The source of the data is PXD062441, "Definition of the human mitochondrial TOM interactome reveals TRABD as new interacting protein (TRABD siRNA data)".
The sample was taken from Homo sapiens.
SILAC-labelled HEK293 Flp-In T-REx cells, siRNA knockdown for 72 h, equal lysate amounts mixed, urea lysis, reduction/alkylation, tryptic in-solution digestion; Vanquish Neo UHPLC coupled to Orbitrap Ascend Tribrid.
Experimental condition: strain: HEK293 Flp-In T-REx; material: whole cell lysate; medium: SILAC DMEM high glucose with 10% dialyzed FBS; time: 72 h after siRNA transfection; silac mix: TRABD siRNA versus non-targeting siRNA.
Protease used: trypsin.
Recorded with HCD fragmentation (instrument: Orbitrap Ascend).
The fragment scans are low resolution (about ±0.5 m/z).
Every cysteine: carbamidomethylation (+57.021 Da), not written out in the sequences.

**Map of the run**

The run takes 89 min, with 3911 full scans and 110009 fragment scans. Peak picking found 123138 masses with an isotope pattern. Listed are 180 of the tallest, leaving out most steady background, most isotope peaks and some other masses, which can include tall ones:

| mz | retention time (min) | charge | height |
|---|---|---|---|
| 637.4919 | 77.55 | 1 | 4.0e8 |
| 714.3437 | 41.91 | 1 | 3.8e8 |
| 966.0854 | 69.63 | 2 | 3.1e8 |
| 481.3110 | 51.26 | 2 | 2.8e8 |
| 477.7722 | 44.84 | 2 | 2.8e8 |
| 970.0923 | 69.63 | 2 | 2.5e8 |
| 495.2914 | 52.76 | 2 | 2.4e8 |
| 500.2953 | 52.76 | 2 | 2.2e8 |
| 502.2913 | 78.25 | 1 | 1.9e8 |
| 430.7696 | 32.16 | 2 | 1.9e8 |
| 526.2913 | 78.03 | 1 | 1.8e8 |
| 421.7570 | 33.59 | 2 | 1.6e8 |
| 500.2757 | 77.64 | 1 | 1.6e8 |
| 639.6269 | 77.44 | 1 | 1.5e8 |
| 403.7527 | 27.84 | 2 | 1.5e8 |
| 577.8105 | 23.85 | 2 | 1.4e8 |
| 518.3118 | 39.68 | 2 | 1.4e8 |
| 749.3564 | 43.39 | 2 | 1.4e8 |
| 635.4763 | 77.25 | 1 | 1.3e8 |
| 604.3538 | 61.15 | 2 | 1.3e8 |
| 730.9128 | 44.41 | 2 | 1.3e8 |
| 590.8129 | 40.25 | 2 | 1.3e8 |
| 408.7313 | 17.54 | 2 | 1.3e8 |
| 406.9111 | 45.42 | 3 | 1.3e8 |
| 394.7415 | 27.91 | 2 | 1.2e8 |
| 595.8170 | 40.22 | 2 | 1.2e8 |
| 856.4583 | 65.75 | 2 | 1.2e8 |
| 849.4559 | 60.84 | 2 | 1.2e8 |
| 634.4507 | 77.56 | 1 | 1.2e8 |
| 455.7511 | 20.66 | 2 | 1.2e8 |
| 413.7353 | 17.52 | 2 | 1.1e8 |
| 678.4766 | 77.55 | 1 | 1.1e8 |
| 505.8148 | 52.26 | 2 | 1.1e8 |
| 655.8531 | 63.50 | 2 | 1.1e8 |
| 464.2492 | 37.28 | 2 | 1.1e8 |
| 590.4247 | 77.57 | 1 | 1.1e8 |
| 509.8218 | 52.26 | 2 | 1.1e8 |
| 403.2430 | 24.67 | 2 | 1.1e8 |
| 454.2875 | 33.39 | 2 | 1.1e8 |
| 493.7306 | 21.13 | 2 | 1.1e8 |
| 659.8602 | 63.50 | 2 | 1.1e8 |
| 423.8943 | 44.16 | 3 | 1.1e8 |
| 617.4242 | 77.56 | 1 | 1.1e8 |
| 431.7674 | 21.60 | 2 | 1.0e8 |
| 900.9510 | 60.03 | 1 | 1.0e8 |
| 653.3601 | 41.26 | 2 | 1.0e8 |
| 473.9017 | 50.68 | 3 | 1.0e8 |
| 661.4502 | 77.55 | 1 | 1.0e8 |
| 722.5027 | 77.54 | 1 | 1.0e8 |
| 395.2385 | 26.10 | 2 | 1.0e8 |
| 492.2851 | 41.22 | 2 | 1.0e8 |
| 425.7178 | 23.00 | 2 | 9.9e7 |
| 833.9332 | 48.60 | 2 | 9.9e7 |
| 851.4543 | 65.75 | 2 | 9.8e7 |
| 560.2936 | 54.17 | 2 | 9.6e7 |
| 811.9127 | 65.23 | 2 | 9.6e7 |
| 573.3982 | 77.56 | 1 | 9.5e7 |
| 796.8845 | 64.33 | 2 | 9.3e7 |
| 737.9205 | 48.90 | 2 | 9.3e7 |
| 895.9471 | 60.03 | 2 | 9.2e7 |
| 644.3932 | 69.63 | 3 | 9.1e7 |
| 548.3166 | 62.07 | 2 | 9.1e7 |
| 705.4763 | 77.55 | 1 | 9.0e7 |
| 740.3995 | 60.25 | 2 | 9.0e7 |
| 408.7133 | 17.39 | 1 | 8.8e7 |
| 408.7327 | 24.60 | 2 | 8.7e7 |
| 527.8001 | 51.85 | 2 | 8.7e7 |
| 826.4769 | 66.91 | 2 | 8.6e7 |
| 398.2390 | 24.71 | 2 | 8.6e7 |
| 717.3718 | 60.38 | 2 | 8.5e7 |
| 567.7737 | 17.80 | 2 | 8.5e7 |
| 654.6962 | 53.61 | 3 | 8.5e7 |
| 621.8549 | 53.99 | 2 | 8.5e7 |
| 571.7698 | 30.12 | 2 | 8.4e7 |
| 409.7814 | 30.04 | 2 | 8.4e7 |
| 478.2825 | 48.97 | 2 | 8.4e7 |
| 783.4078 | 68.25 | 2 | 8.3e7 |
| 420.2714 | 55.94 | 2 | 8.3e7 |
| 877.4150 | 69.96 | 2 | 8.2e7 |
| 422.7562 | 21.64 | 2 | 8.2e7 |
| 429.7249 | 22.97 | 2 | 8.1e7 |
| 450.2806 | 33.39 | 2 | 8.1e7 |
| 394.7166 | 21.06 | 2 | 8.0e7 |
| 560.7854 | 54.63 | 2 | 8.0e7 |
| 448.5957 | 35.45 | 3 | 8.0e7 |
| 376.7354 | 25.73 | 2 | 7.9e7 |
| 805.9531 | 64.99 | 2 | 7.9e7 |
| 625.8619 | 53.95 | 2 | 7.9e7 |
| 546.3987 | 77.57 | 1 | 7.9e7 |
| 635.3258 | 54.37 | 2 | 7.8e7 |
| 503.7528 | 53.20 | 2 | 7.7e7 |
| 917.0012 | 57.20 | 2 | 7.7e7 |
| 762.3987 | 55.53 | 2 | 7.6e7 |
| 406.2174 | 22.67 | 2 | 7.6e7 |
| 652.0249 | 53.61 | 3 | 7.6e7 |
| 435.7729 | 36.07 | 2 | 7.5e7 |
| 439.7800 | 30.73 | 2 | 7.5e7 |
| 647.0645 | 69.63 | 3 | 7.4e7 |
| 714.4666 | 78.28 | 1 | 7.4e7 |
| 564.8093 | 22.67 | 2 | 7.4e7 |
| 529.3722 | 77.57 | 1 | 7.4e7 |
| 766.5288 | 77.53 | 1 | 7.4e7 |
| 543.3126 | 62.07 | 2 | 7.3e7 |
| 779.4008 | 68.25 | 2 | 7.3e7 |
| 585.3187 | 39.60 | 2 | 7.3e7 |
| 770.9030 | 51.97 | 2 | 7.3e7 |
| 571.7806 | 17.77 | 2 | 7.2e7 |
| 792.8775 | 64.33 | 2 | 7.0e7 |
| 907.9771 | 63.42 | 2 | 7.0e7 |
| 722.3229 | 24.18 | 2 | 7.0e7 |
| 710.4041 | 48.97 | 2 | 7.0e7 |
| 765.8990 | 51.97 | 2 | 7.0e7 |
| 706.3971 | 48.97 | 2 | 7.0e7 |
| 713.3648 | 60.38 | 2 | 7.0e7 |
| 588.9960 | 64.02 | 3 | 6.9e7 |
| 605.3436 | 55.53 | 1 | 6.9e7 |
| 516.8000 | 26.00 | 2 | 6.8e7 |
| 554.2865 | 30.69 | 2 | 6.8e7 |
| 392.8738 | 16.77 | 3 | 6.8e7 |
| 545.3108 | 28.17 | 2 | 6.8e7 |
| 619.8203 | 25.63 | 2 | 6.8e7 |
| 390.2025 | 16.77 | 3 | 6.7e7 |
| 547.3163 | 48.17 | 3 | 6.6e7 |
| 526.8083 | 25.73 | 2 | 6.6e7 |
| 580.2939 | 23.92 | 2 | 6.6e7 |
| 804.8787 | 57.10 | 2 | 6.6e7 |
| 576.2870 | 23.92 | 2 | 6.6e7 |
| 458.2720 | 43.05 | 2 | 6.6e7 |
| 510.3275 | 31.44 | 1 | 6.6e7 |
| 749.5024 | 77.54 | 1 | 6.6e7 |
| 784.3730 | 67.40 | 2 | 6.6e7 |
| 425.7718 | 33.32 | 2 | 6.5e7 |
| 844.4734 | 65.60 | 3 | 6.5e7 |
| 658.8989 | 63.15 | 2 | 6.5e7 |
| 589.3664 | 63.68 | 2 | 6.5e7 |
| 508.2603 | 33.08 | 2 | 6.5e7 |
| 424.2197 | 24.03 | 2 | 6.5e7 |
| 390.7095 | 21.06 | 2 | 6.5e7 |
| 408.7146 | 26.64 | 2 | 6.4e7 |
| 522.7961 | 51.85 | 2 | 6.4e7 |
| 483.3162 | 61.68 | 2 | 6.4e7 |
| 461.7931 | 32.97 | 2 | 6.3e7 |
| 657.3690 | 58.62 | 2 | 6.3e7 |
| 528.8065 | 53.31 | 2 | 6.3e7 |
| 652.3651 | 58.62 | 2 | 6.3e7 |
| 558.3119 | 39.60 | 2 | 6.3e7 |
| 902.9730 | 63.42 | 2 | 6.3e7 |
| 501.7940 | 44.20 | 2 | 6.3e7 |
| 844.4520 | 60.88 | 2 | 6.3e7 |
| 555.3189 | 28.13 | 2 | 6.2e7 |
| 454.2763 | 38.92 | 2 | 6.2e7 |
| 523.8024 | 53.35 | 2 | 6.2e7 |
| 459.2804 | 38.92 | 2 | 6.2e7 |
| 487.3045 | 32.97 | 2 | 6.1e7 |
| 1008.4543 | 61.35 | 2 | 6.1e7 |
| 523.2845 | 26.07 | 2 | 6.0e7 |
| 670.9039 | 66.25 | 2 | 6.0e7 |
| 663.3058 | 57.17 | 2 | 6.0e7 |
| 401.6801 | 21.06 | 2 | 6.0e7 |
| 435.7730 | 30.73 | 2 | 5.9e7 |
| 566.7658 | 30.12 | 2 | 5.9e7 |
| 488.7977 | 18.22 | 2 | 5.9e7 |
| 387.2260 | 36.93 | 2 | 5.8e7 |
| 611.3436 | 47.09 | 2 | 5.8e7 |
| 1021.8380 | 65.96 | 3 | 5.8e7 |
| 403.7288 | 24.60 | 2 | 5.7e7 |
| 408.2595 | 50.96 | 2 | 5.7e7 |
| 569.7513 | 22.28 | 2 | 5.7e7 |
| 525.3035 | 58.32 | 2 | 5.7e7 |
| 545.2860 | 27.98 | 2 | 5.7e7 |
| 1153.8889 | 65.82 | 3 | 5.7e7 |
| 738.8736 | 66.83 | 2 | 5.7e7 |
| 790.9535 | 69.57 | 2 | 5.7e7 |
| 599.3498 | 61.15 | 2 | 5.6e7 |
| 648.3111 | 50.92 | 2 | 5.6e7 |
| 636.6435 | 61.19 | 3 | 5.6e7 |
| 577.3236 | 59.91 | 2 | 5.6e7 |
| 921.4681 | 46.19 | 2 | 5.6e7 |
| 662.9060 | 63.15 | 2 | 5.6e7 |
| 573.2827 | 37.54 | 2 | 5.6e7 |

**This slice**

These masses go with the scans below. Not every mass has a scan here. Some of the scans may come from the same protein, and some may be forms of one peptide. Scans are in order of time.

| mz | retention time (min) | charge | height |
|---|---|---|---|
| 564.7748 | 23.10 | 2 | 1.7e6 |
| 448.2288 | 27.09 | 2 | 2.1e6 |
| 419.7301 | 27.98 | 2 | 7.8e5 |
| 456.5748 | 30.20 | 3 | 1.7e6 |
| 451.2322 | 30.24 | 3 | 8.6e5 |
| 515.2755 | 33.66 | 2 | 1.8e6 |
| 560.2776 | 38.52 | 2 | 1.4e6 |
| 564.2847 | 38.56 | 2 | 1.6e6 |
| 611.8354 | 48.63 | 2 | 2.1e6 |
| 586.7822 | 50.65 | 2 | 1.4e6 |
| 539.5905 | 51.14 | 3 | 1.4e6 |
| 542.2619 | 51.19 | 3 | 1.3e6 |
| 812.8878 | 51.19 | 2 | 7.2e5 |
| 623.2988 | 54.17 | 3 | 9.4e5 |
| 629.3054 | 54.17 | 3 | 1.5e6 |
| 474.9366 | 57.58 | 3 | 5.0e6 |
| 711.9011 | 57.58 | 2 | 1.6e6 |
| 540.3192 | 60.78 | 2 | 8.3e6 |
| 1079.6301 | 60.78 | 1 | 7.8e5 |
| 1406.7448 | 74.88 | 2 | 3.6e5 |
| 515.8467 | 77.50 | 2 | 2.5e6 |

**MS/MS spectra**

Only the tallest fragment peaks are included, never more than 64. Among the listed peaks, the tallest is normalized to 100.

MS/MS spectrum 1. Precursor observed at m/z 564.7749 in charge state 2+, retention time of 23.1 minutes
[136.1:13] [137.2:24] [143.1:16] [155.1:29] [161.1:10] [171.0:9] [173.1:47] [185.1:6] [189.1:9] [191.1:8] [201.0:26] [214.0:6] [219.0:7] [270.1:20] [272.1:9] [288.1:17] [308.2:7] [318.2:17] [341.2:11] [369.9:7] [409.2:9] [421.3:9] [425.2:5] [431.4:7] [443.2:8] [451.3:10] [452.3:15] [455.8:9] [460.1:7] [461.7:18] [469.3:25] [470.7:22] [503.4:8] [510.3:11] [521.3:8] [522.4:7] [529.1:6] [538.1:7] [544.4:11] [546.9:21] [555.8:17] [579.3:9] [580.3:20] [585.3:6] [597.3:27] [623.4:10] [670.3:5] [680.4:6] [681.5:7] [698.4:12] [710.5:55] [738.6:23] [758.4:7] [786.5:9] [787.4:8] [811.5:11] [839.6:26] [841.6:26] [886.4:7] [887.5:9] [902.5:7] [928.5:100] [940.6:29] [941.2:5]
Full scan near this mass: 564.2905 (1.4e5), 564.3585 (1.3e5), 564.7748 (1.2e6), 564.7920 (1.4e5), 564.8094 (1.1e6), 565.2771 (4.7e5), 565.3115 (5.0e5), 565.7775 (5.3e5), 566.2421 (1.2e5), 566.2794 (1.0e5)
Proposed peptide: AESMLQQADK[Label:13C(6)15N(2)]
Posterior probability: 99%
Other possibilities: -
Protein: Plastin-3 (PLS3, P13797)
Ions assigned: 137.2 = y(1)-H2O | 155.1 = y(1) | 173.1 = a(2) | 201.0 = b(2) | 270.1 = b(3)-H2O or y(2) | 288.1 = b(3) | 341.2 = y(3) | 421.3 = y(7)²⁺ | 469.3 = y(4) | 555.8 = precursor-H2O²⁺ | 579.3 = y(5)-H2O | 580.3 = y(5)-NH3 | 597.3 = y(5) | 710.5 = y(6) | 841.6 = y(7) | 928.5 = y(8)

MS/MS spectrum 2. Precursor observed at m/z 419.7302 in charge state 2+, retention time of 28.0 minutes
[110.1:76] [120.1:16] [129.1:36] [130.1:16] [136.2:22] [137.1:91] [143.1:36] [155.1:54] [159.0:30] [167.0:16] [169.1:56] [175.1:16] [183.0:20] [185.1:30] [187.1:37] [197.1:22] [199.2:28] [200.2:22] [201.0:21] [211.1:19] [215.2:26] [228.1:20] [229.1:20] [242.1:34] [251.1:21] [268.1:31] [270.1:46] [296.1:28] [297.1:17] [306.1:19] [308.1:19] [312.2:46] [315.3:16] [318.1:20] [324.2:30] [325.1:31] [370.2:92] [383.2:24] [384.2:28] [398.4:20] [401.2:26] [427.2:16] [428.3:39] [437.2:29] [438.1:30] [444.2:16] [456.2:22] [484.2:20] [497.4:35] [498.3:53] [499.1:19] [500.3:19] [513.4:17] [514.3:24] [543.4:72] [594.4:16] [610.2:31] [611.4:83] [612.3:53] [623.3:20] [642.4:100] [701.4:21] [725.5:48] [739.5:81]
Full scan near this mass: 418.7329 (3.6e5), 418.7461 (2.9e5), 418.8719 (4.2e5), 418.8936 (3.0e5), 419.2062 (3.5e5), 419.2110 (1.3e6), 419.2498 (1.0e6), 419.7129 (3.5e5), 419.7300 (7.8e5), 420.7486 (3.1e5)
Proposed peptide: VPVDWSK[Label:13C(6)15N(2)]
Posterior probability: 99%
Other possibilities: -
Protein: Plastin-3 (PLS3, P13797)
Ions assigned: 155.1 = y(1) | 159.0 = immonium W | 169.1 = a(2) | 197.1 = b(2) | 242.1 = y(2) | 296.1 = b(3) | 370.2 = y(6)²⁺ | 428.3 = y(3) | 543.4 = y(4) | 642.4 = y(5) | 739.5 = y(6)

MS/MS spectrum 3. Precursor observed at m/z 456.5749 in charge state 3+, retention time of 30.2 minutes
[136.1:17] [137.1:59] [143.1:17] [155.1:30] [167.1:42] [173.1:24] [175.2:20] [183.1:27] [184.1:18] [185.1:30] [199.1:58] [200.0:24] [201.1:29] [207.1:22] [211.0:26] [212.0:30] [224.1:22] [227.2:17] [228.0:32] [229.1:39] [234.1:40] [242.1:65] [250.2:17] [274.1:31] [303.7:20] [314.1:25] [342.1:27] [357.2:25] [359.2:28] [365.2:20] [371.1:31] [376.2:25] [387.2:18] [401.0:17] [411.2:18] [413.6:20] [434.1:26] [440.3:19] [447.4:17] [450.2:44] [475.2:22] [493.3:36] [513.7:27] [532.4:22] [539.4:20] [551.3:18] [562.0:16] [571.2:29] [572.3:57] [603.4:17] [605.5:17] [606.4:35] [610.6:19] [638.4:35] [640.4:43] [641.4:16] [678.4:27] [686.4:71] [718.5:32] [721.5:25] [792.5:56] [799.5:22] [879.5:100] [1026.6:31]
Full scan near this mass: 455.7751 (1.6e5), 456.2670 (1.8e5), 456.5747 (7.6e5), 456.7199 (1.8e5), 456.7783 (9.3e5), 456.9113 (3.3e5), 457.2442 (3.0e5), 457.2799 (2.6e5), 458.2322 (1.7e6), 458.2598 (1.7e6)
Proposed peptide: INNFSADIK[Label:13C(6)15N(2)]DSK[Label:13C(6)15N(2)]
Posterior probability: 99%
Other possibilities: -
Protein: Plastin-3 (PLS3, P13797)
Ions assigned: 137.1 = y(1)-H2O | 155.1 = y(1) | 228.0 = b(2) | 242.1 = y(2) | 303.7 = y(5)²⁺ | 314.1 = a(3) | 342.1 = b(3) | 357.2 = y(3) | 440.3 = y(8)²⁺ | 493.3 = y(4) | 513.7 = y(9)²⁺ | 562.0 = y(10)-H2O²⁺ | 606.4 = y(5) | 721.5 = y(6) | 792.5 = y(7) | 879.5 = y(8) | 1026.6 = y(9)

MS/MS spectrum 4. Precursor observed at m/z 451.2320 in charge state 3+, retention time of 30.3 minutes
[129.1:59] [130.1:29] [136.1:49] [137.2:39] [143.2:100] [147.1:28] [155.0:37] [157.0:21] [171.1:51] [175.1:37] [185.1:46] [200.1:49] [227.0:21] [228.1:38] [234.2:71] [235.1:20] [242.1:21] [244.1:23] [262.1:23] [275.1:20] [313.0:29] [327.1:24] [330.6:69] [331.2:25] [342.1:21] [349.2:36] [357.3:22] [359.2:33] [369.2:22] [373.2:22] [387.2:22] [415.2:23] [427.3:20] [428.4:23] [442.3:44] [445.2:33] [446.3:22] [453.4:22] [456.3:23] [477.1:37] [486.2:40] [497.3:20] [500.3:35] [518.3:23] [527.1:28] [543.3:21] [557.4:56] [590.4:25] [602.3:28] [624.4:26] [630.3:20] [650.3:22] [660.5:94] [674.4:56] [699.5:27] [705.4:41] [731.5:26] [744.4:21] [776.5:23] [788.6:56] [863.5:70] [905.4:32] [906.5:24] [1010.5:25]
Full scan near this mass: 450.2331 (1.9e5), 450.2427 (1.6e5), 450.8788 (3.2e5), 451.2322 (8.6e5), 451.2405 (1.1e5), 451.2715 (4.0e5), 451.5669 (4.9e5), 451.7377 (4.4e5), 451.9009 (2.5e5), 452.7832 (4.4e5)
Against scan 3, the neutral mass is about 16.03 Da lighter. The peaks in common include scan 3's b(2) and b(3). Moved by the same mass: that scan's y(5) to 590.4, y(6) to 705.4, y(7) to 776.5, y(8) to 863.5, y(9) to 1010.5.
Proposed peptide: INNFSADIKDSK
Posterior probability: 99%
Other possibilities: -
Protein: Plastin-3 (PLS3, P13797)
Ions assigned: 129.1 = y(1)-H2O | 147.1 = y(1) | 175.1 = y(3)²⁺ | 200.1 = a(2) | 228.1 = b(2) | 234.2 = y(2) | 342.1 = b(3) | 349.2 = y(3) | 445.2 = precursor-H2O³⁺ | 590.4 = y(5) | 705.4 = y(6) | 776.5 = y(7) | 863.5 = y(8) | 1010.5 = y(9)

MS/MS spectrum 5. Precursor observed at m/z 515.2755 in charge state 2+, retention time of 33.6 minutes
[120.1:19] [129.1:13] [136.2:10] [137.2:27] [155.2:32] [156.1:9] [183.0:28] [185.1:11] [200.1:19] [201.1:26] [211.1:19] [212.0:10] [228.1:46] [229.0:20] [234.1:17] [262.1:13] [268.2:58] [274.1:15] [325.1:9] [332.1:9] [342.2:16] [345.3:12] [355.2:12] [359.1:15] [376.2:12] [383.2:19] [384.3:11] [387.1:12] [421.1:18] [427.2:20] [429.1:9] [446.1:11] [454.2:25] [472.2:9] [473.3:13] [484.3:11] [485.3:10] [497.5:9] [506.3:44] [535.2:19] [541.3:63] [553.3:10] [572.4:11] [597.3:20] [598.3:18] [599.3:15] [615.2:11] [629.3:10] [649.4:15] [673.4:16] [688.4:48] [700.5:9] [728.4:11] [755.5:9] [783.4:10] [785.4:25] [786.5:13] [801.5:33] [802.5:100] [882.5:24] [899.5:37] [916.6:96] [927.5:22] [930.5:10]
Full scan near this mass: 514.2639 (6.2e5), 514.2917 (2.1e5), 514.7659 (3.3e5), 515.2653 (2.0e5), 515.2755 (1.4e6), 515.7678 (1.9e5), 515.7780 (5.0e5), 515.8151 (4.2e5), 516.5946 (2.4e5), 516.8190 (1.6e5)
Against scan 3, this peptide measures about 338.17 Da lighter. Shared peaks include that scan's b(2), b(3) and y(1). Moved by the same mass: that scan's y(5) to 268.2 (y(2) here), y(6) to 383.2 (y(3) here), y(7) to 454.2 (y(4) here), y(8) to 541.3 (y(5) here), y(9) to 688.4 (y(6) here).
Proposed peptide: INNFSADIK[Label:13C(6)15N(2)]
Posterior probability: 99%
Other possibilities: -
Protein: Plastin-3 (PLS3, P13797)
Ions assigned: 120.1 = immonium F | 137.2 = y(1)-H2O | 155.2 = y(1) | 200.1 = a(2) | 211.1 = b(2)-NH3 | 228.1 = b(2) | 268.2 = y(2) | 325.1 = b(3)-NH3 | 342.2 = b(3) | 383.2 = y(3) | 454.2 = y(4) | 472.2 = b(4)-NH3 | 506.3 = precursor-H2O²⁺ | 541.3 = y(5) | 629.3 = b(6)-H2O | 688.4 = y(6) | 785.4 = y(7)-NH3 | 786.5 = y(7)-NH3 M+1 | 802.5 = y(7) | 916.6 = y(8)

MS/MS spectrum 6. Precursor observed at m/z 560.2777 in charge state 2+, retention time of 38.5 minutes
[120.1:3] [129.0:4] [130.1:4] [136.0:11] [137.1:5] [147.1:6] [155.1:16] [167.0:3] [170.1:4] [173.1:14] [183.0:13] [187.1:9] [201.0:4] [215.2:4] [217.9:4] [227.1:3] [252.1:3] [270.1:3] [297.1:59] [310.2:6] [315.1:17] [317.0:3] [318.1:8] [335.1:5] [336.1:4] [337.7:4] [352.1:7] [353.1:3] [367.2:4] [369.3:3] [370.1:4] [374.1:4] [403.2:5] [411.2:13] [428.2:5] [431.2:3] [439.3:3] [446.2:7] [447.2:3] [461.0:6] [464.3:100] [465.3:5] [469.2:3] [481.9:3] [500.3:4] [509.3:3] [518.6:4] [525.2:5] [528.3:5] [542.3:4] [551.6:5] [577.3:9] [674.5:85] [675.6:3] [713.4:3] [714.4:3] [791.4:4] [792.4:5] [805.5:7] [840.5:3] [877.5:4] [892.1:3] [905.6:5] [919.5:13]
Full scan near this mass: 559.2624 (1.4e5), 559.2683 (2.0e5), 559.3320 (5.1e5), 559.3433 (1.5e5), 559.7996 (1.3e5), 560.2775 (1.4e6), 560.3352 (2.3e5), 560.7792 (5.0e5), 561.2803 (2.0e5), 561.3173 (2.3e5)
Proposed peptide: EANMPLPGYK
Posterior probability: 99%
Other possibilities: -
Protein: Plastin-3 (PLS3, P13797)
Ions assigned: 130.1 = y(1)-NH3 | 136.0 = immonium Y | 147.1 = y(1) | 173.1 = a(2) | 183.0 = b(2)-H2O | 297.1 = b(3)-H2O | 310.2 = y(2) | 315.1 = b(3) | 367.2 = y(3) | 428.2 = b(4)-H2O | 446.2 = b(4) | 464.3 = y(4) | 465.3 = y(4) M+1 | 525.2 = b(5)-H2O | 577.3 = y(5) | 674.5 = y(6) | 675.6 = y(6) M+1 | 792.4 = b(8)-H2O | 805.5 = y(7) | 919.5 = y(8)

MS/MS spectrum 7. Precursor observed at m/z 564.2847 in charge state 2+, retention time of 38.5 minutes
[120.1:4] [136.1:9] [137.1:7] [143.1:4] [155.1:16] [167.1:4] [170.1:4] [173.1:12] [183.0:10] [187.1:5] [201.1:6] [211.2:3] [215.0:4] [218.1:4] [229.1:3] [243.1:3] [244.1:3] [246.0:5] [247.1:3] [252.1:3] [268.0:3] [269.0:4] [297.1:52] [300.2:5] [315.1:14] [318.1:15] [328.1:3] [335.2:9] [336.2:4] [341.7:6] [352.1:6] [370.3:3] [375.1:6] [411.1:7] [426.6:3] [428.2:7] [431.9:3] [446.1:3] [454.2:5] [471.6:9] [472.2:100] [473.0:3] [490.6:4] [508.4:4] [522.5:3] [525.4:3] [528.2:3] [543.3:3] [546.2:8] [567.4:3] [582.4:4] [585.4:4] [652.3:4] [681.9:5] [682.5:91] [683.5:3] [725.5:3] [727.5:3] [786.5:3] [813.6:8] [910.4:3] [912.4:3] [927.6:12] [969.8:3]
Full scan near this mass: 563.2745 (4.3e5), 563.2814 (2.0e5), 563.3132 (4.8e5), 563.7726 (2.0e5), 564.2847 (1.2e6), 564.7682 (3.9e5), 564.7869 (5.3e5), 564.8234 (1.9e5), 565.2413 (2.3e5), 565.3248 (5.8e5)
Compared with scan 6, the neutral mass is about 8.01 Da heavier. Shared peaks include scan 6's b(3) and b(4). Shifted by that mass: that scan's y(1) to 155.1, y(2) to 318.1, y(3) to 375.1, y(4) to 472.2, y(5) to 585.4.
Proposed peptide: EANMPLPGYK[Label:13C(6)15N(2)]
Posterior probability: 99%
Other possibilities: -
Protein: Plastin-3 (PLS3, P13797)
Ions assigned: 136.1 = immonium Y | 155.1 = y(1) | 173.1 = a(2) | 183.0 = b(2)-H2O | 201.1 = b(2) | 297.1 = b(3)-H2O | 300.2 = y(2)-H2O | 315.1 = b(3) | 318.1 = y(2) | 375.1 = y(3) | 428.2 = b(4)-H2O | 446.1 = b(4) | 454.2 = y(4)-H2O | 472.2 = y(4) | 473.0 = y(4) M+1 | 543.3 = b(5) | 585.4 = y(5) | 682.5 = y(6) | 683.5 = y(6) M+1 | 813.6 = y(7) | 910.4 = y(8)-NH3 | 927.6 = y(8)

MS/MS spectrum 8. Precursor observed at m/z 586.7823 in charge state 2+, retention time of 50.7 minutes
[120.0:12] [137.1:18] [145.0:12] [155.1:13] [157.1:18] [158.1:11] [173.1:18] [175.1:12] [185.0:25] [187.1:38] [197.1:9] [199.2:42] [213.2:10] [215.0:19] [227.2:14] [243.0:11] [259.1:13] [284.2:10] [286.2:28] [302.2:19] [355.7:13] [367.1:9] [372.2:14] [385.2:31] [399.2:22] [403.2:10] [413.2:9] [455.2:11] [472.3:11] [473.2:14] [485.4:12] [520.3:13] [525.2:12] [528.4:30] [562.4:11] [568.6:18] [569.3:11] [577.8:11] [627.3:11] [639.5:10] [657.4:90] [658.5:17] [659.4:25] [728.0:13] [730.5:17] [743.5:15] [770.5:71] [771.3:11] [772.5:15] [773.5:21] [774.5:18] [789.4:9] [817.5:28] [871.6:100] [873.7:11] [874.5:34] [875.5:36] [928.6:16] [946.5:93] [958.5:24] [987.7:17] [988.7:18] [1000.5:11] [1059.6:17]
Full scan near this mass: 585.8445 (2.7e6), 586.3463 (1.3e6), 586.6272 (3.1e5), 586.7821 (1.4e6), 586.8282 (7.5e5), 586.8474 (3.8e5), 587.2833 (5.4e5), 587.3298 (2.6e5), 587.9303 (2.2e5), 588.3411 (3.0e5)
Proposed peptide: DGETLEELMK[Label:13C(6)15N(2)]
Posterior probability: 99%
Other possibilities: -
Protein: Plastin-3 (PLS3, P13797)
Ions assigned: 137.1 = y(1)-H2O | 145.0 = a(2) | 155.1 = y(1) | 173.1 = b(2) | 284.2 = b(3)-H2O | 286.2 = y(2) | 302.2 = b(3) | 385.2 = b(4)-H2O | 399.2 = y(3) | 403.2 = b(4) | 528.4 = y(4) | 577.8 = precursor-H2O²⁺ | 627.3 = b(6)-H2O | 657.4 = y(5) | 658.5 = y(5) M+1 | 770.5 = y(6) | 871.6 = y(7) | 1000.5 = y(8)

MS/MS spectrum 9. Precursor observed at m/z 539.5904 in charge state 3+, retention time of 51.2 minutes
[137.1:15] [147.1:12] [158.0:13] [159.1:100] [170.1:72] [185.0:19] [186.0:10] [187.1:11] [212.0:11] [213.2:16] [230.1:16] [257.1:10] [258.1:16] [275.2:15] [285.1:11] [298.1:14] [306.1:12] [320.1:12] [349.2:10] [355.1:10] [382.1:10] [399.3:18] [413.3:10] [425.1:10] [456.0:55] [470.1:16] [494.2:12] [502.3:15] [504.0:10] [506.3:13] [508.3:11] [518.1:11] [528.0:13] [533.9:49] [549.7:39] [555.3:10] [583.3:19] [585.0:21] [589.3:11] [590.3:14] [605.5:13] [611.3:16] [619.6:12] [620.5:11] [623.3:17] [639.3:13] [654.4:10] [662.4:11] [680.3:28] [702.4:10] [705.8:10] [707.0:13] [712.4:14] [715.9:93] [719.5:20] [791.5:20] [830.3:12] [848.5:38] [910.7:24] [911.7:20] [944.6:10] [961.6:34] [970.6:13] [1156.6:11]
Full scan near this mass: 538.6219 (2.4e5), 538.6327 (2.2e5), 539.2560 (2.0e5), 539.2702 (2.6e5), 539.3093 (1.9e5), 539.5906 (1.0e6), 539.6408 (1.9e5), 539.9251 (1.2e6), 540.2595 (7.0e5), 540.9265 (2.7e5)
Proposed peptide: WANFHLENSGWQK
Posterior probability: 99%
Other possibilities: -
Protein: Plastin-3 (PLS3, P13797)
Ions assigned: 147.1 = y(1) | 159.1 = immonium W | 230.1 = a(2) | 258.1 = b(2) | 275.2 = y(2) | 355.1 = b(3)-NH3 | 425.1 = y(7)²⁺ | 502.3 = b(4)-NH3 | 533.9 = precursor-H2O³⁺ | 549.7 = y(9)²⁺ | 605.5 = y(5) | 623.3 = y(10)²⁺ | 639.3 = b(5)-NH3 | 680.3 = y(11)²⁺ | 715.9 = y(12)²⁺ | 719.5 = y(6) | 848.5 = y(7) | 961.6 = y(8) | 1156.6 = b(10)

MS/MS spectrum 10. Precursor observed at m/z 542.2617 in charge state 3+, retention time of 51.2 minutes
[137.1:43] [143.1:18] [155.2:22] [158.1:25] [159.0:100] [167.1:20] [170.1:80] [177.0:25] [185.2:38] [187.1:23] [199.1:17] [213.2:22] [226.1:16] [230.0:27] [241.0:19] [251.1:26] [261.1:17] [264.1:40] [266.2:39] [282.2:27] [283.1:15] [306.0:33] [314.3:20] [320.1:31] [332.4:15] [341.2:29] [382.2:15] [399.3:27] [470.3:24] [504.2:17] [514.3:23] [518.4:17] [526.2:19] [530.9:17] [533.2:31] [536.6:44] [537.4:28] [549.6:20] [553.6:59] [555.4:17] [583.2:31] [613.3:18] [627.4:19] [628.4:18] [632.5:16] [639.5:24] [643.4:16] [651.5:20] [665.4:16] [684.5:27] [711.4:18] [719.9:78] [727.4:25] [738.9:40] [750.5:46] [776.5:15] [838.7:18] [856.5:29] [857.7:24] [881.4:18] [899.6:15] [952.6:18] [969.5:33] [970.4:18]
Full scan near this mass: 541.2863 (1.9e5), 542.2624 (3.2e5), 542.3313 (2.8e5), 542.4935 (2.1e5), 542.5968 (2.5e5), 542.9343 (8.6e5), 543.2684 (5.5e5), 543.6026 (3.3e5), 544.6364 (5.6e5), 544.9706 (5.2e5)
Against scan 9, this peptide measures about 8.01 Da heavier. Shifted by that mass: scan 9's y(1) to 155.2, y(5) to 613.3, y(6) to 727.4, y(7) to 856.5, y(8) to 969.5.
Proposed peptide: WANFHLENSGWQK[Label:13C(6)15N(2)]
Posterior probability: 99%
Other possibilities: -
Protein: Plastin-3 (PLS3, P13797)
Ions assigned: 137.1 = y(1)-H2O | 155.2 = y(1) | 159.0 = immonium W | 526.2 = y(4) | 536.6 = precursor-H2O³⁺ | 553.6 = y(9)²⁺ | 613.3 = y(5) | 627.4 = y(10)²⁺ | 684.5 = y(11)²⁺ | 719.9 = y(12)²⁺ | 727.4 = y(6) | 856.5 = y(7) | 969.5 = y(8) | 970.4 = y(8) M+1

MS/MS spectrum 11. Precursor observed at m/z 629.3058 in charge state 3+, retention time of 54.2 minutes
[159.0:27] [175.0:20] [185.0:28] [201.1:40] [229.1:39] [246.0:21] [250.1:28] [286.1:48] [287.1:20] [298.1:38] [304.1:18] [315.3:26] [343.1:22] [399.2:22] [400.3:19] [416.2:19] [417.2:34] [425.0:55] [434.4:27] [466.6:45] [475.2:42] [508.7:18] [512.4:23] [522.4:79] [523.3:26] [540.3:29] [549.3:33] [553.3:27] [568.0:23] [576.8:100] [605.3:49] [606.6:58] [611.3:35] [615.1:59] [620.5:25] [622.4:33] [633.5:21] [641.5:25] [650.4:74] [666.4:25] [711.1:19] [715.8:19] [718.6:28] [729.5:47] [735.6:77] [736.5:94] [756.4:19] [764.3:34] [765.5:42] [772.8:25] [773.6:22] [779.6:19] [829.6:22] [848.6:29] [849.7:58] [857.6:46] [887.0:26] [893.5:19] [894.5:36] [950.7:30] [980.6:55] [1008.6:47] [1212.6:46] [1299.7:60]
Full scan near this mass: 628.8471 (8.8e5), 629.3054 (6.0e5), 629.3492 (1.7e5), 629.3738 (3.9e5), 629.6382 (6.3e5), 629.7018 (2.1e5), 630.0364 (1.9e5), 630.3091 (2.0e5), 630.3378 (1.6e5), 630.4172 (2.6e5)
Proposed peptide: IDINMSGFNETDDLK[Label:13C(6)15N(2)]R[Label:13C(6)15N(4)]
Posterior probability: 99%
Other possibilities: -
Protein: Plastin-3 (PLS3, P13797)
Ions assigned: 185.0 = y(1) | 201.1 = a(2) | 229.1 = b(2) | 416.2 = y(3)-H2O | 434.4 = y(3) | 549.3 = y(4) | 606.6 = y(10)²⁺ | 641.5 = y(11)-H2O²⁺ | 650.4 = y(11)²⁺ | 715.8 = y(12)²⁺ | 765.5 = y(6) | 772.8 = y(13)²⁺ | 829.6 = y(14)²⁺ | 887.0 = y(15)²⁺ | 894.5 = y(7) | 1008.6 = y(8) | 1212.6 = y(10) | 1299.7 = y(11)

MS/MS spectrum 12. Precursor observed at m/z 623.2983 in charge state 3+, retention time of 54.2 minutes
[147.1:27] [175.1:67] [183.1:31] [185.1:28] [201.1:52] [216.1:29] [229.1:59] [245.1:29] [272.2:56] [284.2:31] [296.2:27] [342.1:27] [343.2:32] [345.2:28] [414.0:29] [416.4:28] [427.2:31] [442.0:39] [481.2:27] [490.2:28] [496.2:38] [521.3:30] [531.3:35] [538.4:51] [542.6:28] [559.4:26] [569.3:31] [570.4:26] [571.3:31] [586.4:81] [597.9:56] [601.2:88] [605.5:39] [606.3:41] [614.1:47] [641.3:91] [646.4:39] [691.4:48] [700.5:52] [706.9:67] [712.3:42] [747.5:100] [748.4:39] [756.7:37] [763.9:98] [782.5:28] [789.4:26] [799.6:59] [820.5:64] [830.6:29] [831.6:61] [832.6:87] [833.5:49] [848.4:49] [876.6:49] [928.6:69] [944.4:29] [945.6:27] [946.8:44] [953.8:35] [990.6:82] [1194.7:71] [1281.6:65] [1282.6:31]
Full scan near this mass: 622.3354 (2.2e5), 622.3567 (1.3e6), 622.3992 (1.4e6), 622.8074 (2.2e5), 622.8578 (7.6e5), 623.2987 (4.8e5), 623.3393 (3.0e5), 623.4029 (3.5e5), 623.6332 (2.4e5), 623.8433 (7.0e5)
Compared with scan 11, the neutral mass is about 18.02 Da lighter. Shared peaks include scan 11's b(2). Moved by the same mass: scan 11's y(3) to 416.4, y(4) to 531.3, y(6) to 747.5, y(7) to 876.6, y(8) to 990.6.
Proposed peptide: IDINMSGFNETDDLKR
Posterior probability: 99%
Other possibilities: -
Protein: Plastin-3 (PLS3, P13797)
Ions assigned: 175.1 = y(1) | 201.1 = a(2) | 229.1 = b(2) | 342.1 = b(3) | 416.4 = y(3) | 496.2 = y(8)²⁺ | 531.3 = y(4) | 559.4 = a(5) | 569.3 = y(9)²⁺ or b(5)-H2O | 597.9 = y(10)²⁺ | 641.3 = y(11)²⁺ | 646.4 = y(5) | 706.9 = y(12)²⁺ | 747.5 = y(6) | 748.4 = y(6) M+1 | 763.9 = y(13)²⁺ | 820.5 = y(14)²⁺ | 876.6 = y(7) | 990.6 = y(8) | 1194.7 = y(10) | 1281.6 = y(11) | 1282.6 = y(11) M+1

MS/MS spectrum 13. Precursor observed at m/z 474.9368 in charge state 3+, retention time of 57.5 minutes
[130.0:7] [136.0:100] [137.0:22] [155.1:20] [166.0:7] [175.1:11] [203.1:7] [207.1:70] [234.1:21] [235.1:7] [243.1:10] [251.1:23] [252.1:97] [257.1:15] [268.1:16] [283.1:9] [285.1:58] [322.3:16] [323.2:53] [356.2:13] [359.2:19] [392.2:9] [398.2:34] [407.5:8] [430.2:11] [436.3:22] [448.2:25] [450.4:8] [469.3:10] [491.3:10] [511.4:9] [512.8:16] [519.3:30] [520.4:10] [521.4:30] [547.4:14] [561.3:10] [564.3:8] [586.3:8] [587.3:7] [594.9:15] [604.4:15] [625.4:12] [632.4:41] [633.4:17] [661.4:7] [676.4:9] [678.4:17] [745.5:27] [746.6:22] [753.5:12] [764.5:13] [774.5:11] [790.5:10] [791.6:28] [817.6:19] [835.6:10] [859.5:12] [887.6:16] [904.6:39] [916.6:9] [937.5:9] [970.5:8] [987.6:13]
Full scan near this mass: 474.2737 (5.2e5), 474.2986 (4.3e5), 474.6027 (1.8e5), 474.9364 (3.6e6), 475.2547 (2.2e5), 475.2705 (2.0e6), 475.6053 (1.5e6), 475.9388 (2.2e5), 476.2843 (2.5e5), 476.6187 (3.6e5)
Proposed peptide: AYFHLLNQIAPK[Label:13C(6)15N(2)]
Posterior probability: 99%
Other possibilities: -
Protein: Plastin-3 (PLS3, P13797) (or a close relative)
Ions assigned: 136.0 = immonium Y | 155.1 = y(1) | 207.1 = a(2) | 252.1 = y(2) | 323.2 = y(3) | 430.2 = b(7)²⁺ | 436.3 = y(4) | 469.3 = precursor-H2O³⁺ | 491.3 = a(4) | 519.3 = b(4) | 520.4 = b(4) M+1 | 521.4 = y(9)²⁺ | 547.4 = y(5)-NH3 | 564.3 = y(5) | 586.3 = b(10)²⁺ | 594.9 = y(10)²⁺ | 604.4 = a(5) | 632.4 = b(5) | 633.4 = b(5) M+1 | 661.4 = y(6)-NH3 | 676.4 = y(11)²⁺ | 678.4 = y(6) | 745.5 = b(6) | 774.5 = y(7)-NH3 | 791.6 = y(7) | 859.5 = b(7) | 887.6 = y(8)-NH3 | 904.6 = y(8) | 970.5 = b(8)-NH3 | 987.6 = b(8)

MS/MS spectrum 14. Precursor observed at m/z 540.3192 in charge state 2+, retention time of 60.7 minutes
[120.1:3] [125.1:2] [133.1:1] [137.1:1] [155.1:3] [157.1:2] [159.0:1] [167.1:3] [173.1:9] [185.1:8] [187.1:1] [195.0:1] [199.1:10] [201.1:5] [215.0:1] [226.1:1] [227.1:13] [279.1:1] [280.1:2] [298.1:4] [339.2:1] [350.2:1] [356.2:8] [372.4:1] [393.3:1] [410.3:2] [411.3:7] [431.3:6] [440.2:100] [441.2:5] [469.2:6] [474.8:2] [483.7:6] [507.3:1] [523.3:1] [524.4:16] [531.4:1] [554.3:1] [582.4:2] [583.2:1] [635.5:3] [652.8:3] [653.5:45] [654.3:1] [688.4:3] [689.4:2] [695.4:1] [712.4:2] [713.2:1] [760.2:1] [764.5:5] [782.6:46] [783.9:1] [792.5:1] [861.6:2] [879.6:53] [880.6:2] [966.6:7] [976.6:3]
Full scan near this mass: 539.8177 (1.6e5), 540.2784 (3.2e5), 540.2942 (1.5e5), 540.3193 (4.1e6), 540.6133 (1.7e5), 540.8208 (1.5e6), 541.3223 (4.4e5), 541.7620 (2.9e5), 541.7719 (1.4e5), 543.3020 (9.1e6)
Proposed peptide: LSPEELLLR[Label:13C(6)15N(4)]
Posterior probability: 99%
Other possibilities: -
Protein: Plastin-3 (PLS3, P13797) (or a close relative)
Ions assigned: 167.1 = y(1)-H2O | 173.1 = a(2) | 185.1 = y(1) | 201.1 = b(2) | 411.3 = y(3) | 431.3 = y(7)-H2O²⁺ | 440.2 = y(7)²⁺ | 483.7 = y(8)²⁺ | 524.4 = y(4) | 635.5 = y(5)-H2O | 653.5 = y(5) | 654.3 = y(5) M+1 | 782.6 = y(6) | 861.6 = y(7)-H2O | 879.6 = y(7) | 880.6 = y(7) M+1 | 966.6 = y(8)

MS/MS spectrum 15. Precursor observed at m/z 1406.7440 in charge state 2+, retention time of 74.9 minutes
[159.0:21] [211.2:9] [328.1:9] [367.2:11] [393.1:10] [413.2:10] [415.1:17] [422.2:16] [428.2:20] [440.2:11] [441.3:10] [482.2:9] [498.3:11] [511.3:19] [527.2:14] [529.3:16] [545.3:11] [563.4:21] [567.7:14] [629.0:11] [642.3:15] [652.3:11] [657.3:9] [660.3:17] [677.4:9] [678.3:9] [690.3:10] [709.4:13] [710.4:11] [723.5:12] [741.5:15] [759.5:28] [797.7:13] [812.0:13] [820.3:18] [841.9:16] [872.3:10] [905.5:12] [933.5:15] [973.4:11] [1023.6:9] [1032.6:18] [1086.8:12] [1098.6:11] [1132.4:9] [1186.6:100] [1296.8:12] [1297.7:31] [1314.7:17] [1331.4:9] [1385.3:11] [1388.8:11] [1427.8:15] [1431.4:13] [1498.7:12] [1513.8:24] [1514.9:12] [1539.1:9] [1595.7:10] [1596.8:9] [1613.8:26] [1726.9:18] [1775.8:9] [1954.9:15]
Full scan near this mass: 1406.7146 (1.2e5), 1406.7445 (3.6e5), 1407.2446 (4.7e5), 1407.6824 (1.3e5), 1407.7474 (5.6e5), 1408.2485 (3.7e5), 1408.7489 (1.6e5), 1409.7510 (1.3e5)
Proposed peptide: TISSSLAVVDLIDAIQPGCINYDLVK[Label:13C(6)15N(2)]
Posterior probability: 99%
Other possibilities: -
Protein: Plastin-3 (PLS3, P13797)
Ions assigned: 367.2 = y(3) | 482.2 = y(4) | 642.3 = b(7)-H2O | 660.3 = b(7) | 759.5 = y(6) or b(8) | 872.3 = y(7) | 973.4 = b(10) | 1032.6 = y(8) | 1086.8 = b(11) | 1186.6 = y(10) | 1296.8 = b(13)-H2O or y(11)-H2O | 1297.7 = y(11)-NH3 or b(13)-NH3 | 1314.7 = y(11) or b(13) | 1427.8 = y(12) | 1498.7 = y(13) or b(15) | 1595.7 = y(14)-H2O | 1596.8 = y(14)-H2O M+1 | 1613.8 = y(14) | 1726.9 = y(15) | 1954.9 = y(17)

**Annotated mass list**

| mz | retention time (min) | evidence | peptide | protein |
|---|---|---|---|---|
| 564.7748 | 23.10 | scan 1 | AESMLQQADK[Label:13C(6)15N(2)] | PLS3 |
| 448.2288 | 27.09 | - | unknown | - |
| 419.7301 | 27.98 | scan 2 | VPVDWSK[Label:13C(6)15N(2)] | PLS3 |
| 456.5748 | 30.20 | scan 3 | INNFSADIK[Label:13C(6)15N(2)]DSK[Label:13C(6)15N(2)] | PLS3 |
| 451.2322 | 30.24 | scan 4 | INNFSADIKDSK | PLS3 |
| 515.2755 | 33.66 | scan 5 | INNFSADIK[Label:13C(6)15N(2)] | PLS3 |
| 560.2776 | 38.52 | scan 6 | EANMPLPGYK | PLS3 |
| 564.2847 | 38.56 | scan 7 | EANMPLPGYK[Label:13C(6)15N(2)] | PLS3 |
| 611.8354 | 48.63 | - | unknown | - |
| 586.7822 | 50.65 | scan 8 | DGETLEELMK[Label:13C(6)15N(2)] | PLS3 |
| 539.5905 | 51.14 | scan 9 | WANFHLENSGWQK | PLS3 |
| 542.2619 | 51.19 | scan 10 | WANFHLENSGWQK[Label:13C(6)15N(2)] | PLS3 |
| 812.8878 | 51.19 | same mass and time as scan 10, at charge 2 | WANFHLENSGWQK[Label:13C(6)15N(2)] | PLS3 |
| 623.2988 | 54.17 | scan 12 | IDINMSGFNETDDLKR | PLS3 |
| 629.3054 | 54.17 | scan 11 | IDINMSGFNETDDLK[Label:13C(6)15N(2)]R[Label:13C(6)15N(4)] | PLS3 |
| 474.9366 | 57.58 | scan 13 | AYFHLLNQIAPK[Label:13C(6)15N(2)] | PLS3 (or a close relative) |
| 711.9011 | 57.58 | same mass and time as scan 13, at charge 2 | AYFHLLNQIAPK[Label:13C(6)15N(2)] | PLS3 (or a close relative) |
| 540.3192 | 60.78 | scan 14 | LSPEELLLR[Label:13C(6)15N(4)] | PLS3 (or a close relative) |
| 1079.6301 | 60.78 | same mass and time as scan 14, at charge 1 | LSPEELLLR[Label:13C(6)15N(4)] | PLS3 (or a close relative) |
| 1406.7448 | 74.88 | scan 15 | TISSSLAVVDLIDAIQPGCINYDLVK[Label:13C(6)15N(2)] | PLS3 |
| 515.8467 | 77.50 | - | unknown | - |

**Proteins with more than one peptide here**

- Scans 1, 2, 3, 4, 5, 6, 7, 8, 9, 10, 11, 12, 13, 14 and 15: 11 peptides of Plastin-3 (PLS3, P13797). These scans cover residues 43-52, 257-312, 321-346, 438-444 and 548-573 of its 630 residues. 2 of the peptides could also come from a close relative.